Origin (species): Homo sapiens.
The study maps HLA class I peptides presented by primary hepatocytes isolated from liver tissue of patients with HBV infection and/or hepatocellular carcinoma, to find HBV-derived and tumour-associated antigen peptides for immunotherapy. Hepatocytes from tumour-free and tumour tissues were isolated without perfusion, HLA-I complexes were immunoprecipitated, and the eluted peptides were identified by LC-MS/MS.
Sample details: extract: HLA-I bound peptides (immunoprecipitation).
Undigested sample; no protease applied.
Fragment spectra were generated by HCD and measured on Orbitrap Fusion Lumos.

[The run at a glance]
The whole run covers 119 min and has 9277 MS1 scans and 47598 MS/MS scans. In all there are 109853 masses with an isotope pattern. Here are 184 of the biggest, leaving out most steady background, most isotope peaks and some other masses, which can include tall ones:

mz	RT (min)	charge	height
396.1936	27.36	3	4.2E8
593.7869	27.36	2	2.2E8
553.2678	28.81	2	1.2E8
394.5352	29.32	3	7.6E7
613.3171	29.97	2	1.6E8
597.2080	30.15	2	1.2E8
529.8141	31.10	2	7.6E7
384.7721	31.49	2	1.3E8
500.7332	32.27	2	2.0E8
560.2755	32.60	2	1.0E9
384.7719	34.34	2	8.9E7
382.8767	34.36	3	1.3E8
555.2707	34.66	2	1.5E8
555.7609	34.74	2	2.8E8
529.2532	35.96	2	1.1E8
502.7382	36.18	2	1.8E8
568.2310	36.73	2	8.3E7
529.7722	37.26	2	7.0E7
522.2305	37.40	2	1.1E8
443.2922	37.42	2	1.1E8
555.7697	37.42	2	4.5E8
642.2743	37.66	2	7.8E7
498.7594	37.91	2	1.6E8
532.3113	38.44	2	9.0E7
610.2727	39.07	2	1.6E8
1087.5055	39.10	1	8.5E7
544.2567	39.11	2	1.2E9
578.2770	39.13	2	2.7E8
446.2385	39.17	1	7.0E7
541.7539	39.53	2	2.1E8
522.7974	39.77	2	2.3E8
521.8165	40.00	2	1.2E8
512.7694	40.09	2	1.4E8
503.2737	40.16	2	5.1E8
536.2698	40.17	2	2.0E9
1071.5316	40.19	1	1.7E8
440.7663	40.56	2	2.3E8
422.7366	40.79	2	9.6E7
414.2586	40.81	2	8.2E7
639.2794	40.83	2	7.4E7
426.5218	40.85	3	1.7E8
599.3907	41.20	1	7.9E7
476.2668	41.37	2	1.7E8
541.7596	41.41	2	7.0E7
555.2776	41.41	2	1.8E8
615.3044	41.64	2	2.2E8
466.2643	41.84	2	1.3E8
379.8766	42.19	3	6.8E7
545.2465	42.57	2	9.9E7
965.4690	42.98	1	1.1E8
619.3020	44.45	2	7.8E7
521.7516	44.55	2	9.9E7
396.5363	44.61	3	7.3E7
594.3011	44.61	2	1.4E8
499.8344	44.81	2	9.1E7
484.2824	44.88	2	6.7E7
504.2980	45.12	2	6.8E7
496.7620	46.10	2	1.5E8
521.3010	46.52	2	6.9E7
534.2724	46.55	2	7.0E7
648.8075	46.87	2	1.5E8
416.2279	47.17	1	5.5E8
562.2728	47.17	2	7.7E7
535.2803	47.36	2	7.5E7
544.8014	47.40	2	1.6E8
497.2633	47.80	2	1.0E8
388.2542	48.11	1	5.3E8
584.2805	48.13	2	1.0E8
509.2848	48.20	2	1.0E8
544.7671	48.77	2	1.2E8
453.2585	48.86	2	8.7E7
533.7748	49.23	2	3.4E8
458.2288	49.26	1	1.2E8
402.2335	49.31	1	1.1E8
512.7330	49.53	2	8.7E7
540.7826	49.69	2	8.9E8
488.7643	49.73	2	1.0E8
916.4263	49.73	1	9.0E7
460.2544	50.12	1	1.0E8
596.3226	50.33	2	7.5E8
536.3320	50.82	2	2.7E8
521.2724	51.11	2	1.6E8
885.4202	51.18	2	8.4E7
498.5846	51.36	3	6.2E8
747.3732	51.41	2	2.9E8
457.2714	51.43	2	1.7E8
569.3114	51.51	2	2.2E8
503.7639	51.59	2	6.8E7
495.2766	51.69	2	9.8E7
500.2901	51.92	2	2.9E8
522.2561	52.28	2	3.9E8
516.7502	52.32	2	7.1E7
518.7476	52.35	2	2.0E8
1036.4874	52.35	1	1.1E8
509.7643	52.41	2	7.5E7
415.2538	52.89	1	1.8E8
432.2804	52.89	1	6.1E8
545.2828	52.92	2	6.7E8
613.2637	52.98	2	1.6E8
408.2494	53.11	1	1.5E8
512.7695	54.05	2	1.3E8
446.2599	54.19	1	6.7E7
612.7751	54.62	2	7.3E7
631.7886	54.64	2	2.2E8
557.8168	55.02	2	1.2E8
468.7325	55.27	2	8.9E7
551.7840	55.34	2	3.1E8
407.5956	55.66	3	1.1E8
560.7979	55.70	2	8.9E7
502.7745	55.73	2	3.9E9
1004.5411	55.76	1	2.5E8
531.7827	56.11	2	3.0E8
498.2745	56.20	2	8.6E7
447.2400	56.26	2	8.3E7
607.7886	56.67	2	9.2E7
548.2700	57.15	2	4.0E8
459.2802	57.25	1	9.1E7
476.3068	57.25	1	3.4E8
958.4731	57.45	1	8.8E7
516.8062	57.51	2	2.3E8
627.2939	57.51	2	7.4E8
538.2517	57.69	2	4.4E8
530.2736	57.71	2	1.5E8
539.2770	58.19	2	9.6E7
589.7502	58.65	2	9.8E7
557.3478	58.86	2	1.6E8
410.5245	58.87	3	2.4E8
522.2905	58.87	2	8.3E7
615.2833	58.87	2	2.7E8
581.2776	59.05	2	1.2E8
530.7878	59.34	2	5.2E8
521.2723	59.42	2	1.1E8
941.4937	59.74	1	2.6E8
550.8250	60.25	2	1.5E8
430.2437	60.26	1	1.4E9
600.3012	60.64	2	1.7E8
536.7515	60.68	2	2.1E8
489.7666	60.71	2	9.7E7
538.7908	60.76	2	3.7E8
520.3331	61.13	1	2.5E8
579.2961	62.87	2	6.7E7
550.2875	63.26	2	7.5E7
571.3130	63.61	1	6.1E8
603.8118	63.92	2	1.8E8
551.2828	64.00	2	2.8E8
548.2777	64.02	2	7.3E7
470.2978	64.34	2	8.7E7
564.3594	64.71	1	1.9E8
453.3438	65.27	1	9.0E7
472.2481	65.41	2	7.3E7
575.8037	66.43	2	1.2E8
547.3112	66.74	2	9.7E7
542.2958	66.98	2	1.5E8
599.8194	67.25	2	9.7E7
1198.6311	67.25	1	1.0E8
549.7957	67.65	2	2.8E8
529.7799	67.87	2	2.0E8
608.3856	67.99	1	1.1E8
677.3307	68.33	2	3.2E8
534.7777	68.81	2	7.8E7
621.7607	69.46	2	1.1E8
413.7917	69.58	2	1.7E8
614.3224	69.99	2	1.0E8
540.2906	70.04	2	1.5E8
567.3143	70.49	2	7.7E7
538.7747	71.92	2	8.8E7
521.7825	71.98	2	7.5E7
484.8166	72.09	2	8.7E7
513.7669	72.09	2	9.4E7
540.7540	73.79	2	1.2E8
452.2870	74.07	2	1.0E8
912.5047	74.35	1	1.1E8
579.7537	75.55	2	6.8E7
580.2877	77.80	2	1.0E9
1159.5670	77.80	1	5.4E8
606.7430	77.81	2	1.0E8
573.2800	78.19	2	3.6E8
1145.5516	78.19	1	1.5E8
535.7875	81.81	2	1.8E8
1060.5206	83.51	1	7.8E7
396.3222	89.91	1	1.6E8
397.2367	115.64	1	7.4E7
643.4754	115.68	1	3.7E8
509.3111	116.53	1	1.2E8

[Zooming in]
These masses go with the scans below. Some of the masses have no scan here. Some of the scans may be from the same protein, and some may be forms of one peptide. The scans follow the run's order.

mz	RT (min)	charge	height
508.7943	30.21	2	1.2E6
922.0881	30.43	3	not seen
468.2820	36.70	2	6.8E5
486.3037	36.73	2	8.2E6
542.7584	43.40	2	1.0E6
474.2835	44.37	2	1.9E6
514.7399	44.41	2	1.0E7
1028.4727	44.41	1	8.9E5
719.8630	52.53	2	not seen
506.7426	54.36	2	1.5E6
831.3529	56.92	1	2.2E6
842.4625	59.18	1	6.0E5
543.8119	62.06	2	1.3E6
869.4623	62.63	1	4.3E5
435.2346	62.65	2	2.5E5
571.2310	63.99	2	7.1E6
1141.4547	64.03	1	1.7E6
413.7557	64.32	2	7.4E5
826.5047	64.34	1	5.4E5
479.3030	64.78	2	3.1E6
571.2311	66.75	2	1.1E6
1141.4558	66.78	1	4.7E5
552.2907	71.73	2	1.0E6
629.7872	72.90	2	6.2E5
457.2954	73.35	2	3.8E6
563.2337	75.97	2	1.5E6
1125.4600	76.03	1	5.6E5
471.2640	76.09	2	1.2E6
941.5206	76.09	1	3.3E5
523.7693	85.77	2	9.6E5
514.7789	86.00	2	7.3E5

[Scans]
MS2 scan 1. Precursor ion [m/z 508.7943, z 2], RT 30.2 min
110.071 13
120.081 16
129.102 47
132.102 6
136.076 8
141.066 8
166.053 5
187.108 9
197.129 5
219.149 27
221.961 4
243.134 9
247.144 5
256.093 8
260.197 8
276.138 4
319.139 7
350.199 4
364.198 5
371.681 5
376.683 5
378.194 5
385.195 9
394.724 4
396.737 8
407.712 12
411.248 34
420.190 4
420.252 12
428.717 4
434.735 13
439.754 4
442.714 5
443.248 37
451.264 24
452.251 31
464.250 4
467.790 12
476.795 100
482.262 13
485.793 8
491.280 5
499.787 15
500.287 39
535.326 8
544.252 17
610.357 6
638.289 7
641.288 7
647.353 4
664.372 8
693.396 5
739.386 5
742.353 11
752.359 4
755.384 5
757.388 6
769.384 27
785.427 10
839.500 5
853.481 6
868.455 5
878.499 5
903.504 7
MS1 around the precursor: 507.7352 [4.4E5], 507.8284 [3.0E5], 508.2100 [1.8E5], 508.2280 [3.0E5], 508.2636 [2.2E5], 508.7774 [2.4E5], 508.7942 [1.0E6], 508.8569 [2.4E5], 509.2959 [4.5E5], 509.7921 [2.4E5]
Best match: [Gln->pyro-Glu]-QLKEKM[Oxidation]KI
P(correct): 99%
Peak identities: y1 at 132.102, a2 at 197.129, y2 at 260.197, y6++ at 396.737, b7-NH3++ at 434.735, b7++ at 443.248, b4-H2O at 464.250, precursor-CH4SO++ at 476.795, b4 at 482.262, precursor-H2O++ at 499.787, y4 at 535.326, b5 at 610.357, y5 at 664.372, b6-CH4SO at 693.396, b6-H2O at 739.386, b6 at 757.388, b7-NH3 at 868.455

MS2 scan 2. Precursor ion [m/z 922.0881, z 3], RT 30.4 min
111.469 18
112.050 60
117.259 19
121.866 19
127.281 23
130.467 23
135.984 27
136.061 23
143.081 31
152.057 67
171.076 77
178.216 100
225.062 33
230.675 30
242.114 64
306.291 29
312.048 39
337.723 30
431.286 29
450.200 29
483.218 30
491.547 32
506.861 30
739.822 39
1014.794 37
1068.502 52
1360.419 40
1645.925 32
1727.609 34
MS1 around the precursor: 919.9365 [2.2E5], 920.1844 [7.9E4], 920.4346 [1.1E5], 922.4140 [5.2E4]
Best match: no peptide assigned

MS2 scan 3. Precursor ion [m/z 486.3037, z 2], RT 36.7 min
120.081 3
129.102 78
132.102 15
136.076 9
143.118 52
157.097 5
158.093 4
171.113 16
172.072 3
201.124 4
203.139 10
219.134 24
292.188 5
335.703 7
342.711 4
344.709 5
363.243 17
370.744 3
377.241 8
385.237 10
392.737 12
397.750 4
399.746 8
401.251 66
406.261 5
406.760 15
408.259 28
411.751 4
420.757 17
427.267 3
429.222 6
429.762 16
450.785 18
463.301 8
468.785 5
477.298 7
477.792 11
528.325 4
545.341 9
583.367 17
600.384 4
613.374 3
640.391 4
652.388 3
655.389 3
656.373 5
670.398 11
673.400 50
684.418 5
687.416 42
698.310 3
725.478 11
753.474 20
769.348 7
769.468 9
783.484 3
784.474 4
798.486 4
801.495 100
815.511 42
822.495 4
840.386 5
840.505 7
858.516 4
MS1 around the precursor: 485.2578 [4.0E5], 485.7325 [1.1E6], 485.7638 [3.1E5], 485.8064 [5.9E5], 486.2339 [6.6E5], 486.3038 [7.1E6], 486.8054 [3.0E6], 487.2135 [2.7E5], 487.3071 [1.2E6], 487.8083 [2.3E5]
Best match: AVKQRGISL
P(correct): 99%
Peak identities: y1 at 132.102, a2 at 143.118, b2 at 171.113, y2-H2O at 201.124, y2 at 219.134, b5++ at 292.188, b7++ at 377.241, y7-NH3++ at 392.737, y7++ at 401.251, b8-H2O++ at 411.751, b8++ at 420.757, b4 at 427.267, y8++ at 450.785, precursor-H2O++ at 477.298, precursor-NH3++ at 477.792, y5 at 545.341, b5 at 583.367, b6 at 640.391, y6-H2O at 655.389, y6-NH3 at 656.373, y6 at 673.400, a7 at 725.478, b7 at 753.474, y7-H2O at 783.484, y7-NH3 at 784.474, y7 at 801.495, b8-H2O at 822.495, b8 at 840.505

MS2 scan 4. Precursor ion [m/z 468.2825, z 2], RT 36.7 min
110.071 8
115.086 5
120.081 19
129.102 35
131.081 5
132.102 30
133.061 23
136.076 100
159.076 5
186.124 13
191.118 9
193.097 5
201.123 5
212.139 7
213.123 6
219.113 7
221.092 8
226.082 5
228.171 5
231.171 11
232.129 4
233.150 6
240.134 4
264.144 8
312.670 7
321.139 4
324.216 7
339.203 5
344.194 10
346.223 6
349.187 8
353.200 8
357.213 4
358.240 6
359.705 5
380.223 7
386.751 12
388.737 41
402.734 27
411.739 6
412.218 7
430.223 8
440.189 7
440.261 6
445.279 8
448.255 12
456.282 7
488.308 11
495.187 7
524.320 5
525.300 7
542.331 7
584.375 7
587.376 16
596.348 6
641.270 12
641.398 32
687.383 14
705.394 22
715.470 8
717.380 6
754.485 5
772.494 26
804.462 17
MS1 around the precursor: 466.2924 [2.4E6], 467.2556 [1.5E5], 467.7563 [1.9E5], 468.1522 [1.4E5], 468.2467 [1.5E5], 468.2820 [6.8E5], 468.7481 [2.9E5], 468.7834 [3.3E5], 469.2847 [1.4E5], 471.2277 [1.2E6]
Best match: YGKVKEVL
P(correct): 99%
Peak identities: y1 at 132.102, immonium Y at 136.076, int. GK at 186.124, a2 at 193.097, b2 at 221.092, int. KV at 228.171, y2 at 231.171, int. VKE-H2O at 339.203, b6-H2O++ at 344.194, b3 at 349.187, b6++ at 353.200, int. VKE at 357.213, y6++ at 358.240, y7++ at 386.751, b7++ at 402.734, b4 at 448.255, int. VKEV at 456.282, y4 at 488.308, y5 at 587.376, b6-H2O at 687.383, b6 at 705.394, y6 at 715.470, y7-H2O at 754.485, y7 at 772.494, b7 at 804.462

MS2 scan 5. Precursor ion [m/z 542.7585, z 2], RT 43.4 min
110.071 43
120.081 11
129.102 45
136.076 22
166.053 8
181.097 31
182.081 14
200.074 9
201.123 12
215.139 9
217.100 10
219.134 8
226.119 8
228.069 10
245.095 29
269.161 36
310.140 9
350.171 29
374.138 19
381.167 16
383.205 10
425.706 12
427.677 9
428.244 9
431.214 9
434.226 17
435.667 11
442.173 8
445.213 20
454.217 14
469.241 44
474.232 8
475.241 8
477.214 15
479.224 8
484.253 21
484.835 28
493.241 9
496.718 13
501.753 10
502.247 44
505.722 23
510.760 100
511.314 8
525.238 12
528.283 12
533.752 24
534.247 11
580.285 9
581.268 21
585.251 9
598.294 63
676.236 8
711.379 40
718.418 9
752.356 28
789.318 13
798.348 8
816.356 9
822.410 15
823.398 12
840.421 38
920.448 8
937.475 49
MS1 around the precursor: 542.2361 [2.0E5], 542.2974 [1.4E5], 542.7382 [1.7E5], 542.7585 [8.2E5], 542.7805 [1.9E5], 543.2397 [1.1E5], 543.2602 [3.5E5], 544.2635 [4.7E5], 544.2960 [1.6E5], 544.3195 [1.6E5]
Best match: M[Oxidation]PEINTNHL
P(correct): 99%
Peak identities: immonium H at 110.071, b2-CH4SO at 181.097, a2 at 217.100, b2 at 245.095, y2 at 269.161, b3-CH4SO at 310.140, b3 at 374.138, y3 at 383.205, y8++ at 469.241, b8++ at 477.214, y4 at 484.253, precursor-CH4SO++ at 510.760, precursor-H2O++ at 533.752, precursor-NH3++ at 534.247, y5-H2O at 580.285, y5-NH3 at 581.268, y5 at 598.294, y6 at 711.379, b7-CH4SO at 752.356, b7-H2O at 798.348, b7 at 816.356, y7-H2O at 822.410, y7-NH3 at 823.398, y7 at 840.421, y8-NH3 at 920.448, y8 at 937.475

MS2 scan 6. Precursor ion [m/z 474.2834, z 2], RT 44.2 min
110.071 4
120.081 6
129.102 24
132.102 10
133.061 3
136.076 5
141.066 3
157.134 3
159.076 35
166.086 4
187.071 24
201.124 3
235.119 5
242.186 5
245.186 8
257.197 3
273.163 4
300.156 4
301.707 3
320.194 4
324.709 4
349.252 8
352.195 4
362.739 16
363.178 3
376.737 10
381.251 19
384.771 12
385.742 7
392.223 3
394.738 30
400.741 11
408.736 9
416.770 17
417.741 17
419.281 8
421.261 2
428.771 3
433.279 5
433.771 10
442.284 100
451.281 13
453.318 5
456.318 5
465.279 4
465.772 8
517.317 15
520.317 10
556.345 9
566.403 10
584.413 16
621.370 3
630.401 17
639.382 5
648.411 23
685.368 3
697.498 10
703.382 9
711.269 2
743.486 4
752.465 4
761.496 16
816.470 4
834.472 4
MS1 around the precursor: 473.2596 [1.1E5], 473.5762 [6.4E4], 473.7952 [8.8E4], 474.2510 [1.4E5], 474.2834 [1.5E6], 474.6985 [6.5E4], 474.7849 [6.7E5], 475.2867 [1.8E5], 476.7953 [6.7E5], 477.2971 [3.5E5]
Best match: DALKKM[Oxidation]LL
P(correct): 99%
Peak identities: y1 at 132.102, a2 at 159.076, b2 at 187.071, y2 at 245.186, b3 at 300.156, y5++ at 324.709, y6-CH4SO++ at 349.252, b6++ at 352.195, y6++ at 381.251, y7-CH4SO++ at 384.771, y3 at 392.223, b7++ at 408.736, y7++ at 416.770, precursor-CH4SO++ at 442.284, y4-CH4SO at 456.318, precursor-H2O++ at 465.279, precursor-NH3++ at 465.772, int. LKKM[Oxidation] at 517.317, y4 at 520.317, b5 at 556.345, y5-CH4SO at 584.413, b6-CH4SO at 639.382, y5 at 648.411, b6-H2O at 685.368, y6-CH4SO at 697.498, b6 at 703.382, b7-CH4SO at 752.465, y6 at 761.496, b7 at 816.470

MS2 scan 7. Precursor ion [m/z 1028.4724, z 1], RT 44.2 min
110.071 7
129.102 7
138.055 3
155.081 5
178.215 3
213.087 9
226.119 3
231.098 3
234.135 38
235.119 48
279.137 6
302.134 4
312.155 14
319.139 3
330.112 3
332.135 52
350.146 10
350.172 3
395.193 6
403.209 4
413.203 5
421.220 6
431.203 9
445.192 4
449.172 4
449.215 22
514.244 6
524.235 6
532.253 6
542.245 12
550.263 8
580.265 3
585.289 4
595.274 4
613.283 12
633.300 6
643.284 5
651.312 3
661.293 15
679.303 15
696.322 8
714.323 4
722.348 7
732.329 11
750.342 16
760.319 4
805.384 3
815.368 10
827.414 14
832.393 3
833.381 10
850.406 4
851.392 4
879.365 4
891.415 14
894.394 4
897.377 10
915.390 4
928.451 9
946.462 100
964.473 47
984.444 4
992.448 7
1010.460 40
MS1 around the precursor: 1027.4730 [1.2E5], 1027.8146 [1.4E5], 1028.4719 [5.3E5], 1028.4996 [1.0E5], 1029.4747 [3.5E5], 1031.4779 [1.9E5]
Best match: HPDVTEAM[Oxidation]L
P(correct): 99%
Peak identities: immonium H at 110.071, b2 at 235.119, y2 at 279.137, int. TEA at 302.134, int. PDV at 312.155, b3 at 350.146, y3 at 350.172, int. PDVT at 413.203, a4 at 421.220, b4-H2O at 431.203, int. DVTE at 445.192, int. TEAM[Oxidation] at 449.172, b4 at 449.215, b5-H2O at 532.253, int. PDVTE at 542.245, b5 at 550.263, y5 at 580.265, int. PDVTEA at 613.283, a6 at 651.312, b6-H2O at 661.293, b6 at 679.303, a7 at 722.348, b7-H2O at 732.329, b7 at 750.342, y8-CH4SO at 827.414, b8-CH4SO at 833.381, b8-H2O at 879.365, y8 at 891.415, b8 at 897.377, precursor-CH4SO at 964.473, precursor-H2O at 1010.460

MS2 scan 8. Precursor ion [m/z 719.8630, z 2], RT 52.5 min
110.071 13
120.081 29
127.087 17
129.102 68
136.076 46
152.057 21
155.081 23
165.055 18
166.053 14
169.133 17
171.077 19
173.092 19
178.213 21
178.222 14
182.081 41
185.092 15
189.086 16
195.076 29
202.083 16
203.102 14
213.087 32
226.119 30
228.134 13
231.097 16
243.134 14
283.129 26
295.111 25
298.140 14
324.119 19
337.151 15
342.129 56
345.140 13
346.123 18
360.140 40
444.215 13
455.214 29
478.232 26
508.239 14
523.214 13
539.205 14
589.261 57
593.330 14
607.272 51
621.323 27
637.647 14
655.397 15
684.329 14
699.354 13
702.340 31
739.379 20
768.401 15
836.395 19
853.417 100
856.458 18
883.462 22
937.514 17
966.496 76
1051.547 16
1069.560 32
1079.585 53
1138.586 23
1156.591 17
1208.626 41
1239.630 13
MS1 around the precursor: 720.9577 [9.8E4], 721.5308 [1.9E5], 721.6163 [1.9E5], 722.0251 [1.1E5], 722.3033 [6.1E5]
Best match: ETELINRVNSTY
P(correct): 99%
Peak identities: immonium Y at 136.076, int. ST-H2O at 171.077, y1 at 182.081, int. ST at 189.086, int. NS at 202.083, a2 at 203.102, b2-H2O at 213.087, int. IN at 228.134, b2 at 231.097, int. EL at 243.134, y2 at 283.129, b3-H2O at 342.129, b3 at 360.140, b4-H2O at 455.214, y6 at 739.379, y7-NH3 at 836.395, y7 at 853.417, b7 at 856.458, b8-H2O at 937.514, y8 at 966.496, b9-H2O at 1051.547, b9 at 1069.560, y9 at 1079.585, b10-H2O at 1138.586, b10 at 1156.591, y10 at 1208.626, b11-H2O at 1239.630

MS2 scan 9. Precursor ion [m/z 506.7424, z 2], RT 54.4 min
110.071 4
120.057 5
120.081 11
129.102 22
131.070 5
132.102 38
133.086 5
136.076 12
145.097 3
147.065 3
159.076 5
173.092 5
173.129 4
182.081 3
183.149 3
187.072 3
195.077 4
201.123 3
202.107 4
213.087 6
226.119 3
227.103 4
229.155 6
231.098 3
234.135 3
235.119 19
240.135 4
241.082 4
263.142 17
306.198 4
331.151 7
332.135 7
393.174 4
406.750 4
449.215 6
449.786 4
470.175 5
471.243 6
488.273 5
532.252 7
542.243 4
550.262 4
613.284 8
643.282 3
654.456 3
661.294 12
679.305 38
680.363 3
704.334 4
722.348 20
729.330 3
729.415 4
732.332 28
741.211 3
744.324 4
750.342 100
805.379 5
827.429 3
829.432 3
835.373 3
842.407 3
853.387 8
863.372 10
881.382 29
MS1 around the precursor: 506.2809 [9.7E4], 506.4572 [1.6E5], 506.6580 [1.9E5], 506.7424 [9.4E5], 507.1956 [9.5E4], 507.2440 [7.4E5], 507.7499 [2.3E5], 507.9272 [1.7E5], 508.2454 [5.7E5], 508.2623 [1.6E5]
Compared with scan 7, this peptide measures about 15.99 Da lighter. Recurring here: scan 7's b2, b4, b5, b6 and b7. Shifted by that mass: scan 7's b8 to 881.382, y2 to 263.142.
Best match: HPDVTEAML
P(correct): 99%
Peak identities: immonium H at 110.071, y1 at 132.102, int. VT-CO at 173.129, int. VT at 201.123, int. PD at 213.087, int. TE at 231.098, b2 at 235.119, y2 at 263.142, b6-H2O++ at 331.151, b3-H2O at 332.135, b4 at 449.215, b5-H2O at 532.252, int. PDVTE at 542.243, b5 at 550.262, int. PDVTEA at 613.284, b6-H2O at 661.294, b6 at 679.305, a7 at 722.348, b7-H2O at 732.332, b7 at 750.342, a8 at 853.387, b8-H2O at 863.372, b8 at 881.382

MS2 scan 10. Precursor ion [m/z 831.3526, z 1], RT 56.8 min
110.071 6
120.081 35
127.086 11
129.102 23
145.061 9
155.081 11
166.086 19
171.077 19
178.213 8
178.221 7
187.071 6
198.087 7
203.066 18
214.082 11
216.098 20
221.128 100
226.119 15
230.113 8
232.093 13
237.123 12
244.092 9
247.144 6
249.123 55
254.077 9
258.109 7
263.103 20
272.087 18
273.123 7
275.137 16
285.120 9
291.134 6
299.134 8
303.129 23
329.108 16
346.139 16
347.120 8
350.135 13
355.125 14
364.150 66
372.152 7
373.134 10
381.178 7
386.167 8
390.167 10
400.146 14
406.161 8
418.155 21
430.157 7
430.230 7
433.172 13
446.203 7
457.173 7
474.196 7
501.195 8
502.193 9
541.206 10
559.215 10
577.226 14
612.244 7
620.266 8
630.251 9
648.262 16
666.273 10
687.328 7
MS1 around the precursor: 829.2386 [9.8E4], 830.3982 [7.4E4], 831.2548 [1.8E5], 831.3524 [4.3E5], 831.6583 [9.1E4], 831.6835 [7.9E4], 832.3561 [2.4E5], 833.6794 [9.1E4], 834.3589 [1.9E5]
Best match: TFDSSGAF
P(correct): 99%
Peak identities: immonium F at 120.081, y1 at 166.086, int. SGA-H2O at 198.087, int. SSG-H2O at 214.082, int. SGA at 216.098, a2 at 221.128, int. SSG at 232.093, y2 at 237.123, b2 at 249.123, int. SSGA at 303.129, int. DSSG at 347.120, int. FDS at 350.135, b3 at 364.150, y4 at 381.178, b4-H2O at 433.172, b6-H2O at 577.226, b7-H2O at 648.262, b7 at 666.273

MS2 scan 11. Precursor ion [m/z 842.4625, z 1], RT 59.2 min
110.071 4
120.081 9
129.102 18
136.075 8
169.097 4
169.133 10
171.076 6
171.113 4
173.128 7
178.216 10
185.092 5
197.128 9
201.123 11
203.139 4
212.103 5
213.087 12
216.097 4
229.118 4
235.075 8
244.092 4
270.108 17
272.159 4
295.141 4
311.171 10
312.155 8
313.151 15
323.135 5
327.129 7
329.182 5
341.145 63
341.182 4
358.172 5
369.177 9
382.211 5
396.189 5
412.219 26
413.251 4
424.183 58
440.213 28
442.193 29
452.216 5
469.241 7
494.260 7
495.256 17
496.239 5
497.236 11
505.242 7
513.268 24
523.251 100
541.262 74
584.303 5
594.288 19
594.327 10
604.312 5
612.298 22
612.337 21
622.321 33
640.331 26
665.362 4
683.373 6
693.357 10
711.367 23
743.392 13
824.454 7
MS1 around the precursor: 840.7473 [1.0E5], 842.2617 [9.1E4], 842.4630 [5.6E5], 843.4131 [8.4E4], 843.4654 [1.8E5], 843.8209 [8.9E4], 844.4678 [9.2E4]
Best match: PDGATVALV
P(correct): 60%
Next best: VPDGATVAL (25%)
Different peptides fit this precursor.
Peak identities for the first candidate: int. VA at 171.113, int. TV-CO at 173.128, a2 at 185.092, int. TV at 201.123, b2 at 213.087, int. DGA at 244.092, b3 at 270.108, int. ATV at 272.159, a4 at 313.151, b4-H2O at 323.135, int. GATV at 329.182, b4 at 341.145, b5-H2O at 424.183, b5 at 442.193, a6 at 513.268, b6-H2O at 523.251, b6 at 541.262, a7 at 584.303, b7-H2O at 594.288, b7 at 612.298, precursor-H2O at 824.454

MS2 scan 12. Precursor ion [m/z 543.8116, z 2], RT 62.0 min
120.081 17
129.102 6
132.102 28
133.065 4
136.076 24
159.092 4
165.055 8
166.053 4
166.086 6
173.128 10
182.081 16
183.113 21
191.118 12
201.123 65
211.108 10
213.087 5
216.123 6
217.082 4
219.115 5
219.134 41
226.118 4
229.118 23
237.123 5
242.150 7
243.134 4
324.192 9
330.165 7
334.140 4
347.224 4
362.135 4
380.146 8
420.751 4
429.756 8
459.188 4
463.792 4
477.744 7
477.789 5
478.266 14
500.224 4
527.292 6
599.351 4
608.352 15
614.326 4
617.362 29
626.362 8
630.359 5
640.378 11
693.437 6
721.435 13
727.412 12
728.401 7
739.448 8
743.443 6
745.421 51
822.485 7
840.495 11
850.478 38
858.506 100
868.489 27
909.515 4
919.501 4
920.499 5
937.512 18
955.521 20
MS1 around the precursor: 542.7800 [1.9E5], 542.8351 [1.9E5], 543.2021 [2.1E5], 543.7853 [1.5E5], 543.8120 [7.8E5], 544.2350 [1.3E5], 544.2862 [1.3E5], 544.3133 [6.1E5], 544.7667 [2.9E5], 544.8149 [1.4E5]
Best match: EVLQRIESL
P(correct): 99%
Peak identities: y1 at 132.102, a2 at 201.123, b2-H2O at 211.108, int. ES at 217.082, y2 at 219.134, b2 at 229.118, int. LQ at 242.150, int. IE at 243.134, b3-H2O at 324.192, y3-H2O at 330.165, y7-H2O++ at 420.751, y7++ at 429.756, b8++ at 478.266, int. QRIE at 527.292, y5-H2O at 599.351, b5-H2O at 608.352, y5 at 617.362, b5 at 626.362, b6-H2O at 721.435, y6-H2O at 727.412, y6-NH3 at 728.401, b6 at 739.448, y6 at 745.421, y7-H2O at 840.495, b7-H2O at 850.478, y7 at 858.506, b7 at 868.489, b8-H2O at 937.512, b8 at 955.521

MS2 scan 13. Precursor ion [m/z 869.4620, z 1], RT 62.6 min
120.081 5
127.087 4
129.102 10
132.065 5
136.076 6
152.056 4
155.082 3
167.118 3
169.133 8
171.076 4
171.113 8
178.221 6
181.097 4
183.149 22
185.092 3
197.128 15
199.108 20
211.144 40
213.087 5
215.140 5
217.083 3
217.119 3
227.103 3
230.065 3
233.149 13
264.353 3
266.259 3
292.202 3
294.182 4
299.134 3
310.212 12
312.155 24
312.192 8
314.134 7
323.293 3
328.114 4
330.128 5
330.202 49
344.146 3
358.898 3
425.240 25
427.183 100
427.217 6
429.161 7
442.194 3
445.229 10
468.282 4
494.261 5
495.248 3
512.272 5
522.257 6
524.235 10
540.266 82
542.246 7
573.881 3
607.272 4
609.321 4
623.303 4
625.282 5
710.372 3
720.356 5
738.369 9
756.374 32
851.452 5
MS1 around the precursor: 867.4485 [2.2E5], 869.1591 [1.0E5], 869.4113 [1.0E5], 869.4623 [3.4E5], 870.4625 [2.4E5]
Best match: LPVDDPTL
P(correct): 99%
Peak identities: int. PV-CO at 169.133, int. PT-CO at 171.113, int. PT-H2O at 181.097, a2 at 183.149, int. DP-CO at 185.092, int. PV at 197.128, int. PT at 199.108, b2 at 211.144, int. DP at 213.087, y2-H2O at 215.140, y2 at 233.149, b3 at 310.212, int. PVD at 312.155, y3-H2O at 312.192, int. DPT at 314.134, int. DDP at 328.114, int. VDD at 330.128, y3 at 330.202, b4 at 425.240, int. PVDD at 427.183, y4-H2O at 427.217, int. DDPT at 429.161, y4 at 445.229, a5 at 512.272, b5-H2O at 522.257, int. PVDDP at 524.235, b5 at 540.266, y5-H2O at 542.246, int. PVDDPT at 625.282, a7 at 710.372, b7-H2O at 720.356, b7 at 738.369, y7 at 756.374, precursor-H2O at 851.452

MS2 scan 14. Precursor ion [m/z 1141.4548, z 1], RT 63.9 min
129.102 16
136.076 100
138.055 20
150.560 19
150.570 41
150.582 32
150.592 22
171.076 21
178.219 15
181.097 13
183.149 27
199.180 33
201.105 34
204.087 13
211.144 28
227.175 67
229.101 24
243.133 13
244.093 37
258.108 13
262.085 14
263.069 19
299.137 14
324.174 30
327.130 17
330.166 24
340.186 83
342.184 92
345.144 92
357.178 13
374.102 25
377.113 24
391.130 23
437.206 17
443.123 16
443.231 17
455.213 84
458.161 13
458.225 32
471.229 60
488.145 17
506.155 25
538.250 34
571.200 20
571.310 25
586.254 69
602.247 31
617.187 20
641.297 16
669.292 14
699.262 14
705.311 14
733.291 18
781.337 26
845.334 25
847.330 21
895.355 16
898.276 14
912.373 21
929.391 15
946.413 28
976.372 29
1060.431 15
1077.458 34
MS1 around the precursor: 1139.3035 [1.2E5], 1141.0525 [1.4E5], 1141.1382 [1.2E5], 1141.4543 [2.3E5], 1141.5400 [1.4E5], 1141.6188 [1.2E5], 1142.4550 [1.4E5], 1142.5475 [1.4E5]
Best match: MPLEDM[Oxidation]NEF
P(correct): 99%
Peak identities: a2 at 201.105, b2 at 229.101, b3 at 342.184, a4 at 443.231, b4 at 471.229, b5 at 586.254, b6-CH4SO at 669.292, b6 at 733.291, b7 at 847.330, y7-H2O at 895.355, b8-CH4SO at 912.373, y8-CH4SO at 946.413, b8 at 976.372, precursor-CH4SO at 1077.458

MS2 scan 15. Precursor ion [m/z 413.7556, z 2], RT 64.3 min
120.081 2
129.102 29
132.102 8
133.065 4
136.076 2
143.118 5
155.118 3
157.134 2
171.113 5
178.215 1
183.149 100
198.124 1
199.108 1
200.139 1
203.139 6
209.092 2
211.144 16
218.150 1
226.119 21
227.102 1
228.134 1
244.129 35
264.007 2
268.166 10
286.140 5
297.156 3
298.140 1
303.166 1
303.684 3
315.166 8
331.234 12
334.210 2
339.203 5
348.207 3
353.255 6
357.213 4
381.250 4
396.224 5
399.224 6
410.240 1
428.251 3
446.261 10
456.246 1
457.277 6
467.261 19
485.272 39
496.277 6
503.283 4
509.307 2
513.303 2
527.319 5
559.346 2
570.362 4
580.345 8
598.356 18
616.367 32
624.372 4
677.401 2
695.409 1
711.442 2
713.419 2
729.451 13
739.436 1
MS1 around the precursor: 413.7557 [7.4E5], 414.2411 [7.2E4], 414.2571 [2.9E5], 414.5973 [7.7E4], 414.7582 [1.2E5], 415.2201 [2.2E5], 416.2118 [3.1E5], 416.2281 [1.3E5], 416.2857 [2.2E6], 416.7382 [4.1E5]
Best match: PIGIDKAL
P(correct): 99%
Peak identities: y1 at 132.102, int. IG-CO at 143.118, int. IG at 171.113, a2 at 183.149, int. KA at 200.139, y2 at 203.139, b2 at 211.144, int. DK at 244.129, b3 at 268.166, int. GID at 286.140, b6-H2O++ at 303.684, int. DKA at 315.166, y3 at 331.234, b7-H2O++ at 339.203, b7++ at 348.207, a4 at 353.255, int. IDK at 357.213, b4 at 381.250, int. IGID at 399.224, y4-H2O at 428.251, y4 at 446.261, b5 at 496.277, y5 at 559.346, y6-H2O at 598.356, y6 at 616.367, b6 at 624.372, b7-H2O at 677.401, b7 at 695.409, y7-H2O at 711.442, y7 at 729.451

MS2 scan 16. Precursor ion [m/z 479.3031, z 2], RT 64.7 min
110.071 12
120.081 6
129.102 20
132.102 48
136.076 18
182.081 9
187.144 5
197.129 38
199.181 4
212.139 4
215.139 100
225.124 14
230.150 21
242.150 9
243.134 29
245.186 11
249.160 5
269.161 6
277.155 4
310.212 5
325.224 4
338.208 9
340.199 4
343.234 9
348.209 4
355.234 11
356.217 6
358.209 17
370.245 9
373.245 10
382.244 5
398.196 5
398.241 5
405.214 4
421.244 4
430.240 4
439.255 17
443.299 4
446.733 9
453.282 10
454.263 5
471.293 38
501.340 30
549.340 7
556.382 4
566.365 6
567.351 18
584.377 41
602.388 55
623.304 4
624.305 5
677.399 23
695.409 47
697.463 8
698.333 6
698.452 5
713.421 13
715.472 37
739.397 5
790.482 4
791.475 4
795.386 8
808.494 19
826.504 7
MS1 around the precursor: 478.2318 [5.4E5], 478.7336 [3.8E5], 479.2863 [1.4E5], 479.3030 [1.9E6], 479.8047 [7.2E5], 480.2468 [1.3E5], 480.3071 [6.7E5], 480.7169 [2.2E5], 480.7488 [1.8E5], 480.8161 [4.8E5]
Best match: ELLTKQLL
P(correct): 99%
Peak identities: y1 at 132.102, int. TK-H2O at 212.139, a2 at 215.139, b2-H2O at 225.124, int. TK at 230.150, int. QL at 242.150, b2 at 243.134, y2 at 245.186, int. LTK-H2O at 325.224, b3-H2O at 338.208, int. TKQ-H2O at 340.199, int. LTK at 343.234, b6-H2O++ at 348.209, y3-H2O at 355.234, b3 at 356.217, int. TKQ at 358.209, int. KQL at 370.245, y3 at 373.245, b4-H2O at 439.255, int. LTKQ at 471.293, y4 at 501.340, b5-H2O at 567.351, y5-H2O at 584.377, y5 at 602.388, b6-H2O at 695.409, y6-H2O at 697.463, y6-NH3 at 698.452, b6 at 713.421, y6 at 715.472, b7-H2O at 808.494, b7 at 826.504

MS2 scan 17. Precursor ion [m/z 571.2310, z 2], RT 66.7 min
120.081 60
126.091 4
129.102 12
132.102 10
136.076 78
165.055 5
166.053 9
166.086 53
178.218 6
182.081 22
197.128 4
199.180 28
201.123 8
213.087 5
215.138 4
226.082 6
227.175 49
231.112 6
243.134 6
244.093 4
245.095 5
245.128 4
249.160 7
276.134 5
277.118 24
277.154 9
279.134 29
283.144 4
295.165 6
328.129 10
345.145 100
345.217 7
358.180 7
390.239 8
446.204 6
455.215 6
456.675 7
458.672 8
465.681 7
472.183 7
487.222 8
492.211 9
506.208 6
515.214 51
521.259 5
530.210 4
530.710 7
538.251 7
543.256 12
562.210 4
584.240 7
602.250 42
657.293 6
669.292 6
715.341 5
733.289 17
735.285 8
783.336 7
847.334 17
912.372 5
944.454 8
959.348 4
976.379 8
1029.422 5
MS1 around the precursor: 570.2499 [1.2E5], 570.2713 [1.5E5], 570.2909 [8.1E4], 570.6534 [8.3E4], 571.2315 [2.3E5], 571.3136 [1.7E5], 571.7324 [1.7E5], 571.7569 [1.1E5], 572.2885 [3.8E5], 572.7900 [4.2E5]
Same neutral mass as scan 14, in a different charge state, but 3 min later. A modification may sit on another residue here, which would move the fragments between the two sites. The peaks in common include that scan's b6, b7 and b8.
Best match: M[Oxidation]PLEDMNEF
P(correct): 99%
Peak identities: immonium F at 120.081, y1 at 166.086, b2 at 245.095, y2-H2O at 277.118, b3 at 358.180, int. PLED at 455.215, b4 at 487.222, b5-CH4SO at 538.251, b5-H2O at 584.240, b5 at 602.250, b6-CH4SO at 669.292, b6 at 733.289, b7-CH4SO at 783.336, b7 at 847.334, b8-CH4SO at 912.372, b8-NH3 at 959.348, b8 at 976.379

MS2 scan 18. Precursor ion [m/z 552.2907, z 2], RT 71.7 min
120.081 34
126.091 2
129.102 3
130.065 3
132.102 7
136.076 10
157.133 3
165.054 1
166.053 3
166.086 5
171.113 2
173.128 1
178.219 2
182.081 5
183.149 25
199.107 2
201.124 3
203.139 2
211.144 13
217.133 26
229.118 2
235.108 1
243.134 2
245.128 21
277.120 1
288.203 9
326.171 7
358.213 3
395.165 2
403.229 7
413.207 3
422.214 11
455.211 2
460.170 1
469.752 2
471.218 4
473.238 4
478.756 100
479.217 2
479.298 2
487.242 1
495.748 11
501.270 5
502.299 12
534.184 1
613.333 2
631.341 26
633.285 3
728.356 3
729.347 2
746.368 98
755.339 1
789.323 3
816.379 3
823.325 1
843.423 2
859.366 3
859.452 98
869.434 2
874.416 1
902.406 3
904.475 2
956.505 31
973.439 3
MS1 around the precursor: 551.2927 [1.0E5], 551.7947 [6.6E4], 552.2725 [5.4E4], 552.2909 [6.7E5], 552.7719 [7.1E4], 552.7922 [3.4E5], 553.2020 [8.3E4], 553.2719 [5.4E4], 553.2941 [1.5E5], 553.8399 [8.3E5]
Best match: FPLDEVDRL
P(correct): 99%
Peak identities: immonium F at 120.081, y1 at 132.102, int. PL-CO at 183.149, int. LD-CO at 201.124, int. PL at 211.144, a2 at 217.133, int. LD at 229.118, b2 at 245.128, y2 at 288.203, int. PLD at 326.171, b3 at 358.213, y3 at 403.229, int. PLDE at 455.211, y8-H2O++ at 469.752, b4 at 473.238, y8++ at 478.756, y4 at 502.299, y5-H2O at 613.333, y5 at 631.341, y6-H2O at 728.356, y6-NH3 at 729.347, y6 at 746.368, b7 at 816.379, y7 at 859.452, y8 at 956.505

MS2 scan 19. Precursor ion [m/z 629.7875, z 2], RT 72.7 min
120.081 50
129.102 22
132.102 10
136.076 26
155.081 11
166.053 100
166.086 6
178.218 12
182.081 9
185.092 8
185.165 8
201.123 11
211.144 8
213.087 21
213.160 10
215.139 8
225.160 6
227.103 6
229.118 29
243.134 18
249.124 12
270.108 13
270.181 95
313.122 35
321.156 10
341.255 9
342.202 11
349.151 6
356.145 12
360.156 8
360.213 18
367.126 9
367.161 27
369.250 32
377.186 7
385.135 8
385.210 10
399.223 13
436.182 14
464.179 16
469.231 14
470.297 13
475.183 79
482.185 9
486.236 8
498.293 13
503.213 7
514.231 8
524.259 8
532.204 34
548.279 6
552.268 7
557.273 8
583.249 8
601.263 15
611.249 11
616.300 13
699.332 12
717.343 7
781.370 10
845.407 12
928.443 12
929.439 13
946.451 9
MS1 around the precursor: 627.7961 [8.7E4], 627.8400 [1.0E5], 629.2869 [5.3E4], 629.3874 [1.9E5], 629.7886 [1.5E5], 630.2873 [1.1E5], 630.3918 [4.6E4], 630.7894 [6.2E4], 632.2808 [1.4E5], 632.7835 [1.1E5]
Best match: FPEELTQTFM[Oxidation]
P(correct): 99%
Peak identities: immonium F at 120.081, y1 at 166.053, y2-CH4SO at 249.124, y2 at 313.122, int. PEE at 356.145, int. PEEL at 469.231, b4 at 503.213, b5 at 616.300, b6-H2O at 699.332, b6 at 717.343, b7 at 845.407, b8-H2O at 928.443, b8-H2O 13C at 929.439, b8 at 946.451

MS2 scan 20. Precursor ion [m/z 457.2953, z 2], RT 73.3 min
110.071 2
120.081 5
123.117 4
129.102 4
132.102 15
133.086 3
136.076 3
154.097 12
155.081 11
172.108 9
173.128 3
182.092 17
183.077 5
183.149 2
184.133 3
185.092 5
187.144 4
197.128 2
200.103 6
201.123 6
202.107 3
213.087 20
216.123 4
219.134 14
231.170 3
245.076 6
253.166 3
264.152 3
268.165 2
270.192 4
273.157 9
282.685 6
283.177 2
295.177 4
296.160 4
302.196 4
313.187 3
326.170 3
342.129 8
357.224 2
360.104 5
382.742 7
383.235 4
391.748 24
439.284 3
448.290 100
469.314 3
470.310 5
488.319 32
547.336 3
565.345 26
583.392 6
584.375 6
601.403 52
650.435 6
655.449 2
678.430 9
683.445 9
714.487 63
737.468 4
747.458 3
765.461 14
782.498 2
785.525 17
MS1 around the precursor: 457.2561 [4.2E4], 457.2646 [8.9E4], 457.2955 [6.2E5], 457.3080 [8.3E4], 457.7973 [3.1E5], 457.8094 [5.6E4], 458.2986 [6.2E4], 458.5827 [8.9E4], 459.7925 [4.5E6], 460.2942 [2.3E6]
Best match: QALLRISL
P(correct): 99%
Peak identities: y1 at 132.102, a2 at 172.108, b2-H2O at 182.092, b2-NH3 at 183.077, b2 at 200.103, y2-H2O at 201.123, y2 at 219.134, int. LR at 270.192, b5-H2O++ at 282.685, b5-NH3++ at 283.177, b3-H2O at 295.177, b3-NH3 at 296.160, b3 at 313.187, int. RIS at 357.224, b7-H2O++ at 382.742, b7-NH3++ at 383.235, b7++ at 391.748, precursor-H2O++ at 448.290, y4-H2O at 470.310, y4 at 488.319, b5-NH3 at 565.345, y5-H2O at 583.392, y5-NH3 at 584.375, y5 at 601.403, b6-NH3 at 678.430, y6 at 714.487, b7-NH3 at 765.461, y7 at 785.525

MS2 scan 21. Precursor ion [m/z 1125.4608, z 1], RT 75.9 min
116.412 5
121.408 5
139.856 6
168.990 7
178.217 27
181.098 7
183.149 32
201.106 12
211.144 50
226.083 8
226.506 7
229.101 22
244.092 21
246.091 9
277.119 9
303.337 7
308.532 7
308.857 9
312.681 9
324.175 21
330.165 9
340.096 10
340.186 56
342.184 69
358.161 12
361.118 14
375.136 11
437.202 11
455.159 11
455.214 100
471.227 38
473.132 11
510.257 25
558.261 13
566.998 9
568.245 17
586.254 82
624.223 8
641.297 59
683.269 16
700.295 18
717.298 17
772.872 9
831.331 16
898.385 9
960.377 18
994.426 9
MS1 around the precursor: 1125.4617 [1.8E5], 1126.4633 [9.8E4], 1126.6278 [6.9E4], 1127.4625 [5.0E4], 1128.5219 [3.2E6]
Against scan 17, the neutral mass is about 15.99 Da lighter. Shifted by that mass: scan 17's b2 to 229.101, b3 to 342.184, b4 to 471.227, b5 to 586.254, b6 to 717.298.
Best match: MPLEDMNEF
P(correct): 99%
Peak identities: a2 at 201.106, b2 at 229.101, y2-H2O at 277.119, int. PLE at 340.186, b3 at 342.184, int. LED at 358.161, int. DMN at 361.118, int. MNE at 375.136, int. PLED at 455.214, b4 at 471.227, a5 at 558.261, b5-H2O at 568.245, b5 at 586.254, int. PLEDMN at 700.295, b6 at 717.298, b7 at 831.331, b8 at 960.377, y8 at 994.426

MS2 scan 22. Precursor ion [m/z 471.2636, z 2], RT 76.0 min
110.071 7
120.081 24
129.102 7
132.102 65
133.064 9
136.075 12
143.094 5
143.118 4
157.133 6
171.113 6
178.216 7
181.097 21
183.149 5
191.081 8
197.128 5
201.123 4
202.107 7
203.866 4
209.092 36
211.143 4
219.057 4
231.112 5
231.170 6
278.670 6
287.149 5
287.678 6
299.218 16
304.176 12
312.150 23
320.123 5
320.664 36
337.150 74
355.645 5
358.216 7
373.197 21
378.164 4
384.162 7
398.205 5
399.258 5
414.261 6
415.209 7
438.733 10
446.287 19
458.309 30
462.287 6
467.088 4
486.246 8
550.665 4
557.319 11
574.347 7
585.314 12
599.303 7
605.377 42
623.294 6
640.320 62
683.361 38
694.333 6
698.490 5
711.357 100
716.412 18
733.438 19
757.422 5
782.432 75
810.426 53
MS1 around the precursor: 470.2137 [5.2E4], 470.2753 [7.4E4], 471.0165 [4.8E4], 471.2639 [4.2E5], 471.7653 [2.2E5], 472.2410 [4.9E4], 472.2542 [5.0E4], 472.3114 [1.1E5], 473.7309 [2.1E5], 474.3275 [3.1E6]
Best match: [Gln->pyro-Glu]-QPQFRAVL
P(correct): 99%
Peak identities: immonium F at 120.081, y1 at 132.102, int. AV-CO at 143.118, int. AV at 171.113, a2 at 181.097, b2-H2O at 191.081, b2 at 209.092, y2 at 231.170, int. FR at 304.176, b5-NH3++ at 312.150, b3-NH3 at 320.123, b5++ at 320.664, b3 at 337.150, y4 at 458.309, y5 at 605.377, b5-NH3 at 623.294, b5 at 640.320, a6 at 683.361, b6-NH3 at 694.333, b6 at 711.357, y6-NH3 at 716.412, y6 at 733.438, a7 at 782.432, b7 at 810.426

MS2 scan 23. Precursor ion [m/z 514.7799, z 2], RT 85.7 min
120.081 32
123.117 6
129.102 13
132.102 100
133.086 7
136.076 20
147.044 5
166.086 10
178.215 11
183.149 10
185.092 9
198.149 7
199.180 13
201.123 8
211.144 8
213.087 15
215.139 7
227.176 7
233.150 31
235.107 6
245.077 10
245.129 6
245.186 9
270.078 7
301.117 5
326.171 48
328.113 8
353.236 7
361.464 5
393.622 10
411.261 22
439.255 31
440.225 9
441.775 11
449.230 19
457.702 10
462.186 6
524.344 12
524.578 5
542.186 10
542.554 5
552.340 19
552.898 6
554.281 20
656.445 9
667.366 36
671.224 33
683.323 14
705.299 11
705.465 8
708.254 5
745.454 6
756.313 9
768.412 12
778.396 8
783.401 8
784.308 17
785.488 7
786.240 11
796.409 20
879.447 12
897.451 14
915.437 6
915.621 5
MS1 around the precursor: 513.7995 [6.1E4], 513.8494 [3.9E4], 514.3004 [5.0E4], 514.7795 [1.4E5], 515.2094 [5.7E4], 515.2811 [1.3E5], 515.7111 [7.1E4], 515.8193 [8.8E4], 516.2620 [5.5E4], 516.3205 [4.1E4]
Best match: LPDLIDETL
P(correct): 95%
Peak identities: y1 at 132.102, a2 at 183.149, b2 at 211.144, y2-H2O at 215.139, y2 at 233.150, b3 at 326.171, a4 at 411.261, b4 at 439.255, a5 at 524.344, b5 at 552.340, int. PDLID at 554.281, b6 at 667.366, int. PDLIDE at 683.323, a7 at 768.412, b7-H2O at 778.396, b7 at 796.409, b8-H2O at 879.447, b8 at 897.451

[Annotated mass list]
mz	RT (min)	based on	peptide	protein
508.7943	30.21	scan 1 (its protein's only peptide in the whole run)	[Gln->pyro-Glu]-QLKEKM[Oxidation]KI	SBDS (rests on one peptide)
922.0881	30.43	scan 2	unknown	-
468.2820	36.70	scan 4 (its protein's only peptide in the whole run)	YGKVKEVL	STK11 (rests on one peptide)
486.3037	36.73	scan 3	AVKQRGISL	CDR2
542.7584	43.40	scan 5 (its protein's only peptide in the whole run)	M[Oxidation]PEINTNHL	IDI1 (rests on one peptide)
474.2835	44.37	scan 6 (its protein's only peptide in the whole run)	DALKKM[Oxidation]LL	MPV17 (rests on one peptide)
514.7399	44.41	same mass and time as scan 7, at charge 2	HPDVTEAM[Oxidation]L	PABPC1 (or a close relative)
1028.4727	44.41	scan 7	HPDVTEAM[Oxidation]L	PABPC1 (or a close relative)
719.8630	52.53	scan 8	ETELINRVNSTY	VAV3
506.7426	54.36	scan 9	HPDVTEAML	PABPC1 (or a close relative)
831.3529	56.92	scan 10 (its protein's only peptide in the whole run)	TFDSSGAF	GIGYF2 (rests on one peptide)
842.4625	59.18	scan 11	PDGATVALV (uncertain)	-
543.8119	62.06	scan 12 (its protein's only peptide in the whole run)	EVLQRIESL	RAD51B (rests on one peptide)
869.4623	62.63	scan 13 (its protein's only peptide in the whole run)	LPVDDPTL	NAT8 (or a close relative) (rests on one peptide)
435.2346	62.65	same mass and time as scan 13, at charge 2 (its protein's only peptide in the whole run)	LPVDDPTL	NAT8 (or a close relative) (rests on one peptide)
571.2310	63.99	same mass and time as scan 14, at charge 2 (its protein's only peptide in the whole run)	MPLEDM[Oxidation]NEF	RPA2 (rests on one peptide)
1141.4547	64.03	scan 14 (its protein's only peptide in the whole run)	MPLEDM[Oxidation]NEF	RPA2 (rests on one peptide)
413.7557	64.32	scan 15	PIGIDKAL	FKBP5
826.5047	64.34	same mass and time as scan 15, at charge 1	PIGIDKAL	FKBP5
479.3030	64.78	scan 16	ELLTKQLL	BAG5
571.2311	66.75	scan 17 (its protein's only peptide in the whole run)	M[Oxidation]PLEDMNEF	RPA2 (rests on one peptide)
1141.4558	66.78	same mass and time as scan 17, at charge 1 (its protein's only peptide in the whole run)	M[Oxidation]PLEDMNEF	RPA2 (rests on one peptide)
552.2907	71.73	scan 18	FPLDEVDRL	PLXNB1
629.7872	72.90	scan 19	FPEELTQTFM[Oxidation]	EEF1G
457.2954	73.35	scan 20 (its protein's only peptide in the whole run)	QALLRISL	SERTAD3 (rests on one peptide)
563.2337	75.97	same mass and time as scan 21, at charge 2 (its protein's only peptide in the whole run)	MPLEDMNEF	RPA2 (rests on one peptide)
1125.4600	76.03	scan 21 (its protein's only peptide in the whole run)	MPLEDMNEF	RPA2 (rests on one peptide)
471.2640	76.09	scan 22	[Gln->pyro-Glu]-QPQFRAVL	EEF1G
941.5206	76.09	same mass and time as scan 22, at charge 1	[Gln->pyro-Glu]-QPQFRAVL	EEF1G
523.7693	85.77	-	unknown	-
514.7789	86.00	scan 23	LPDLIDETL	VAV3

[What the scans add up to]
- Scans 8 and 23: 2 peptides of Guanine nucleotide exchange factor VAV3 (VAV3, Q9UKW4). These scans cover residues 144-152 and 683-694 of its 847 residues.
- Scans 19 and 22: 2 peptides of Elongation factor 1-gamma (EEF1G, P26641). These scans cover residues 197-204 and 328-337 of its 437 residues.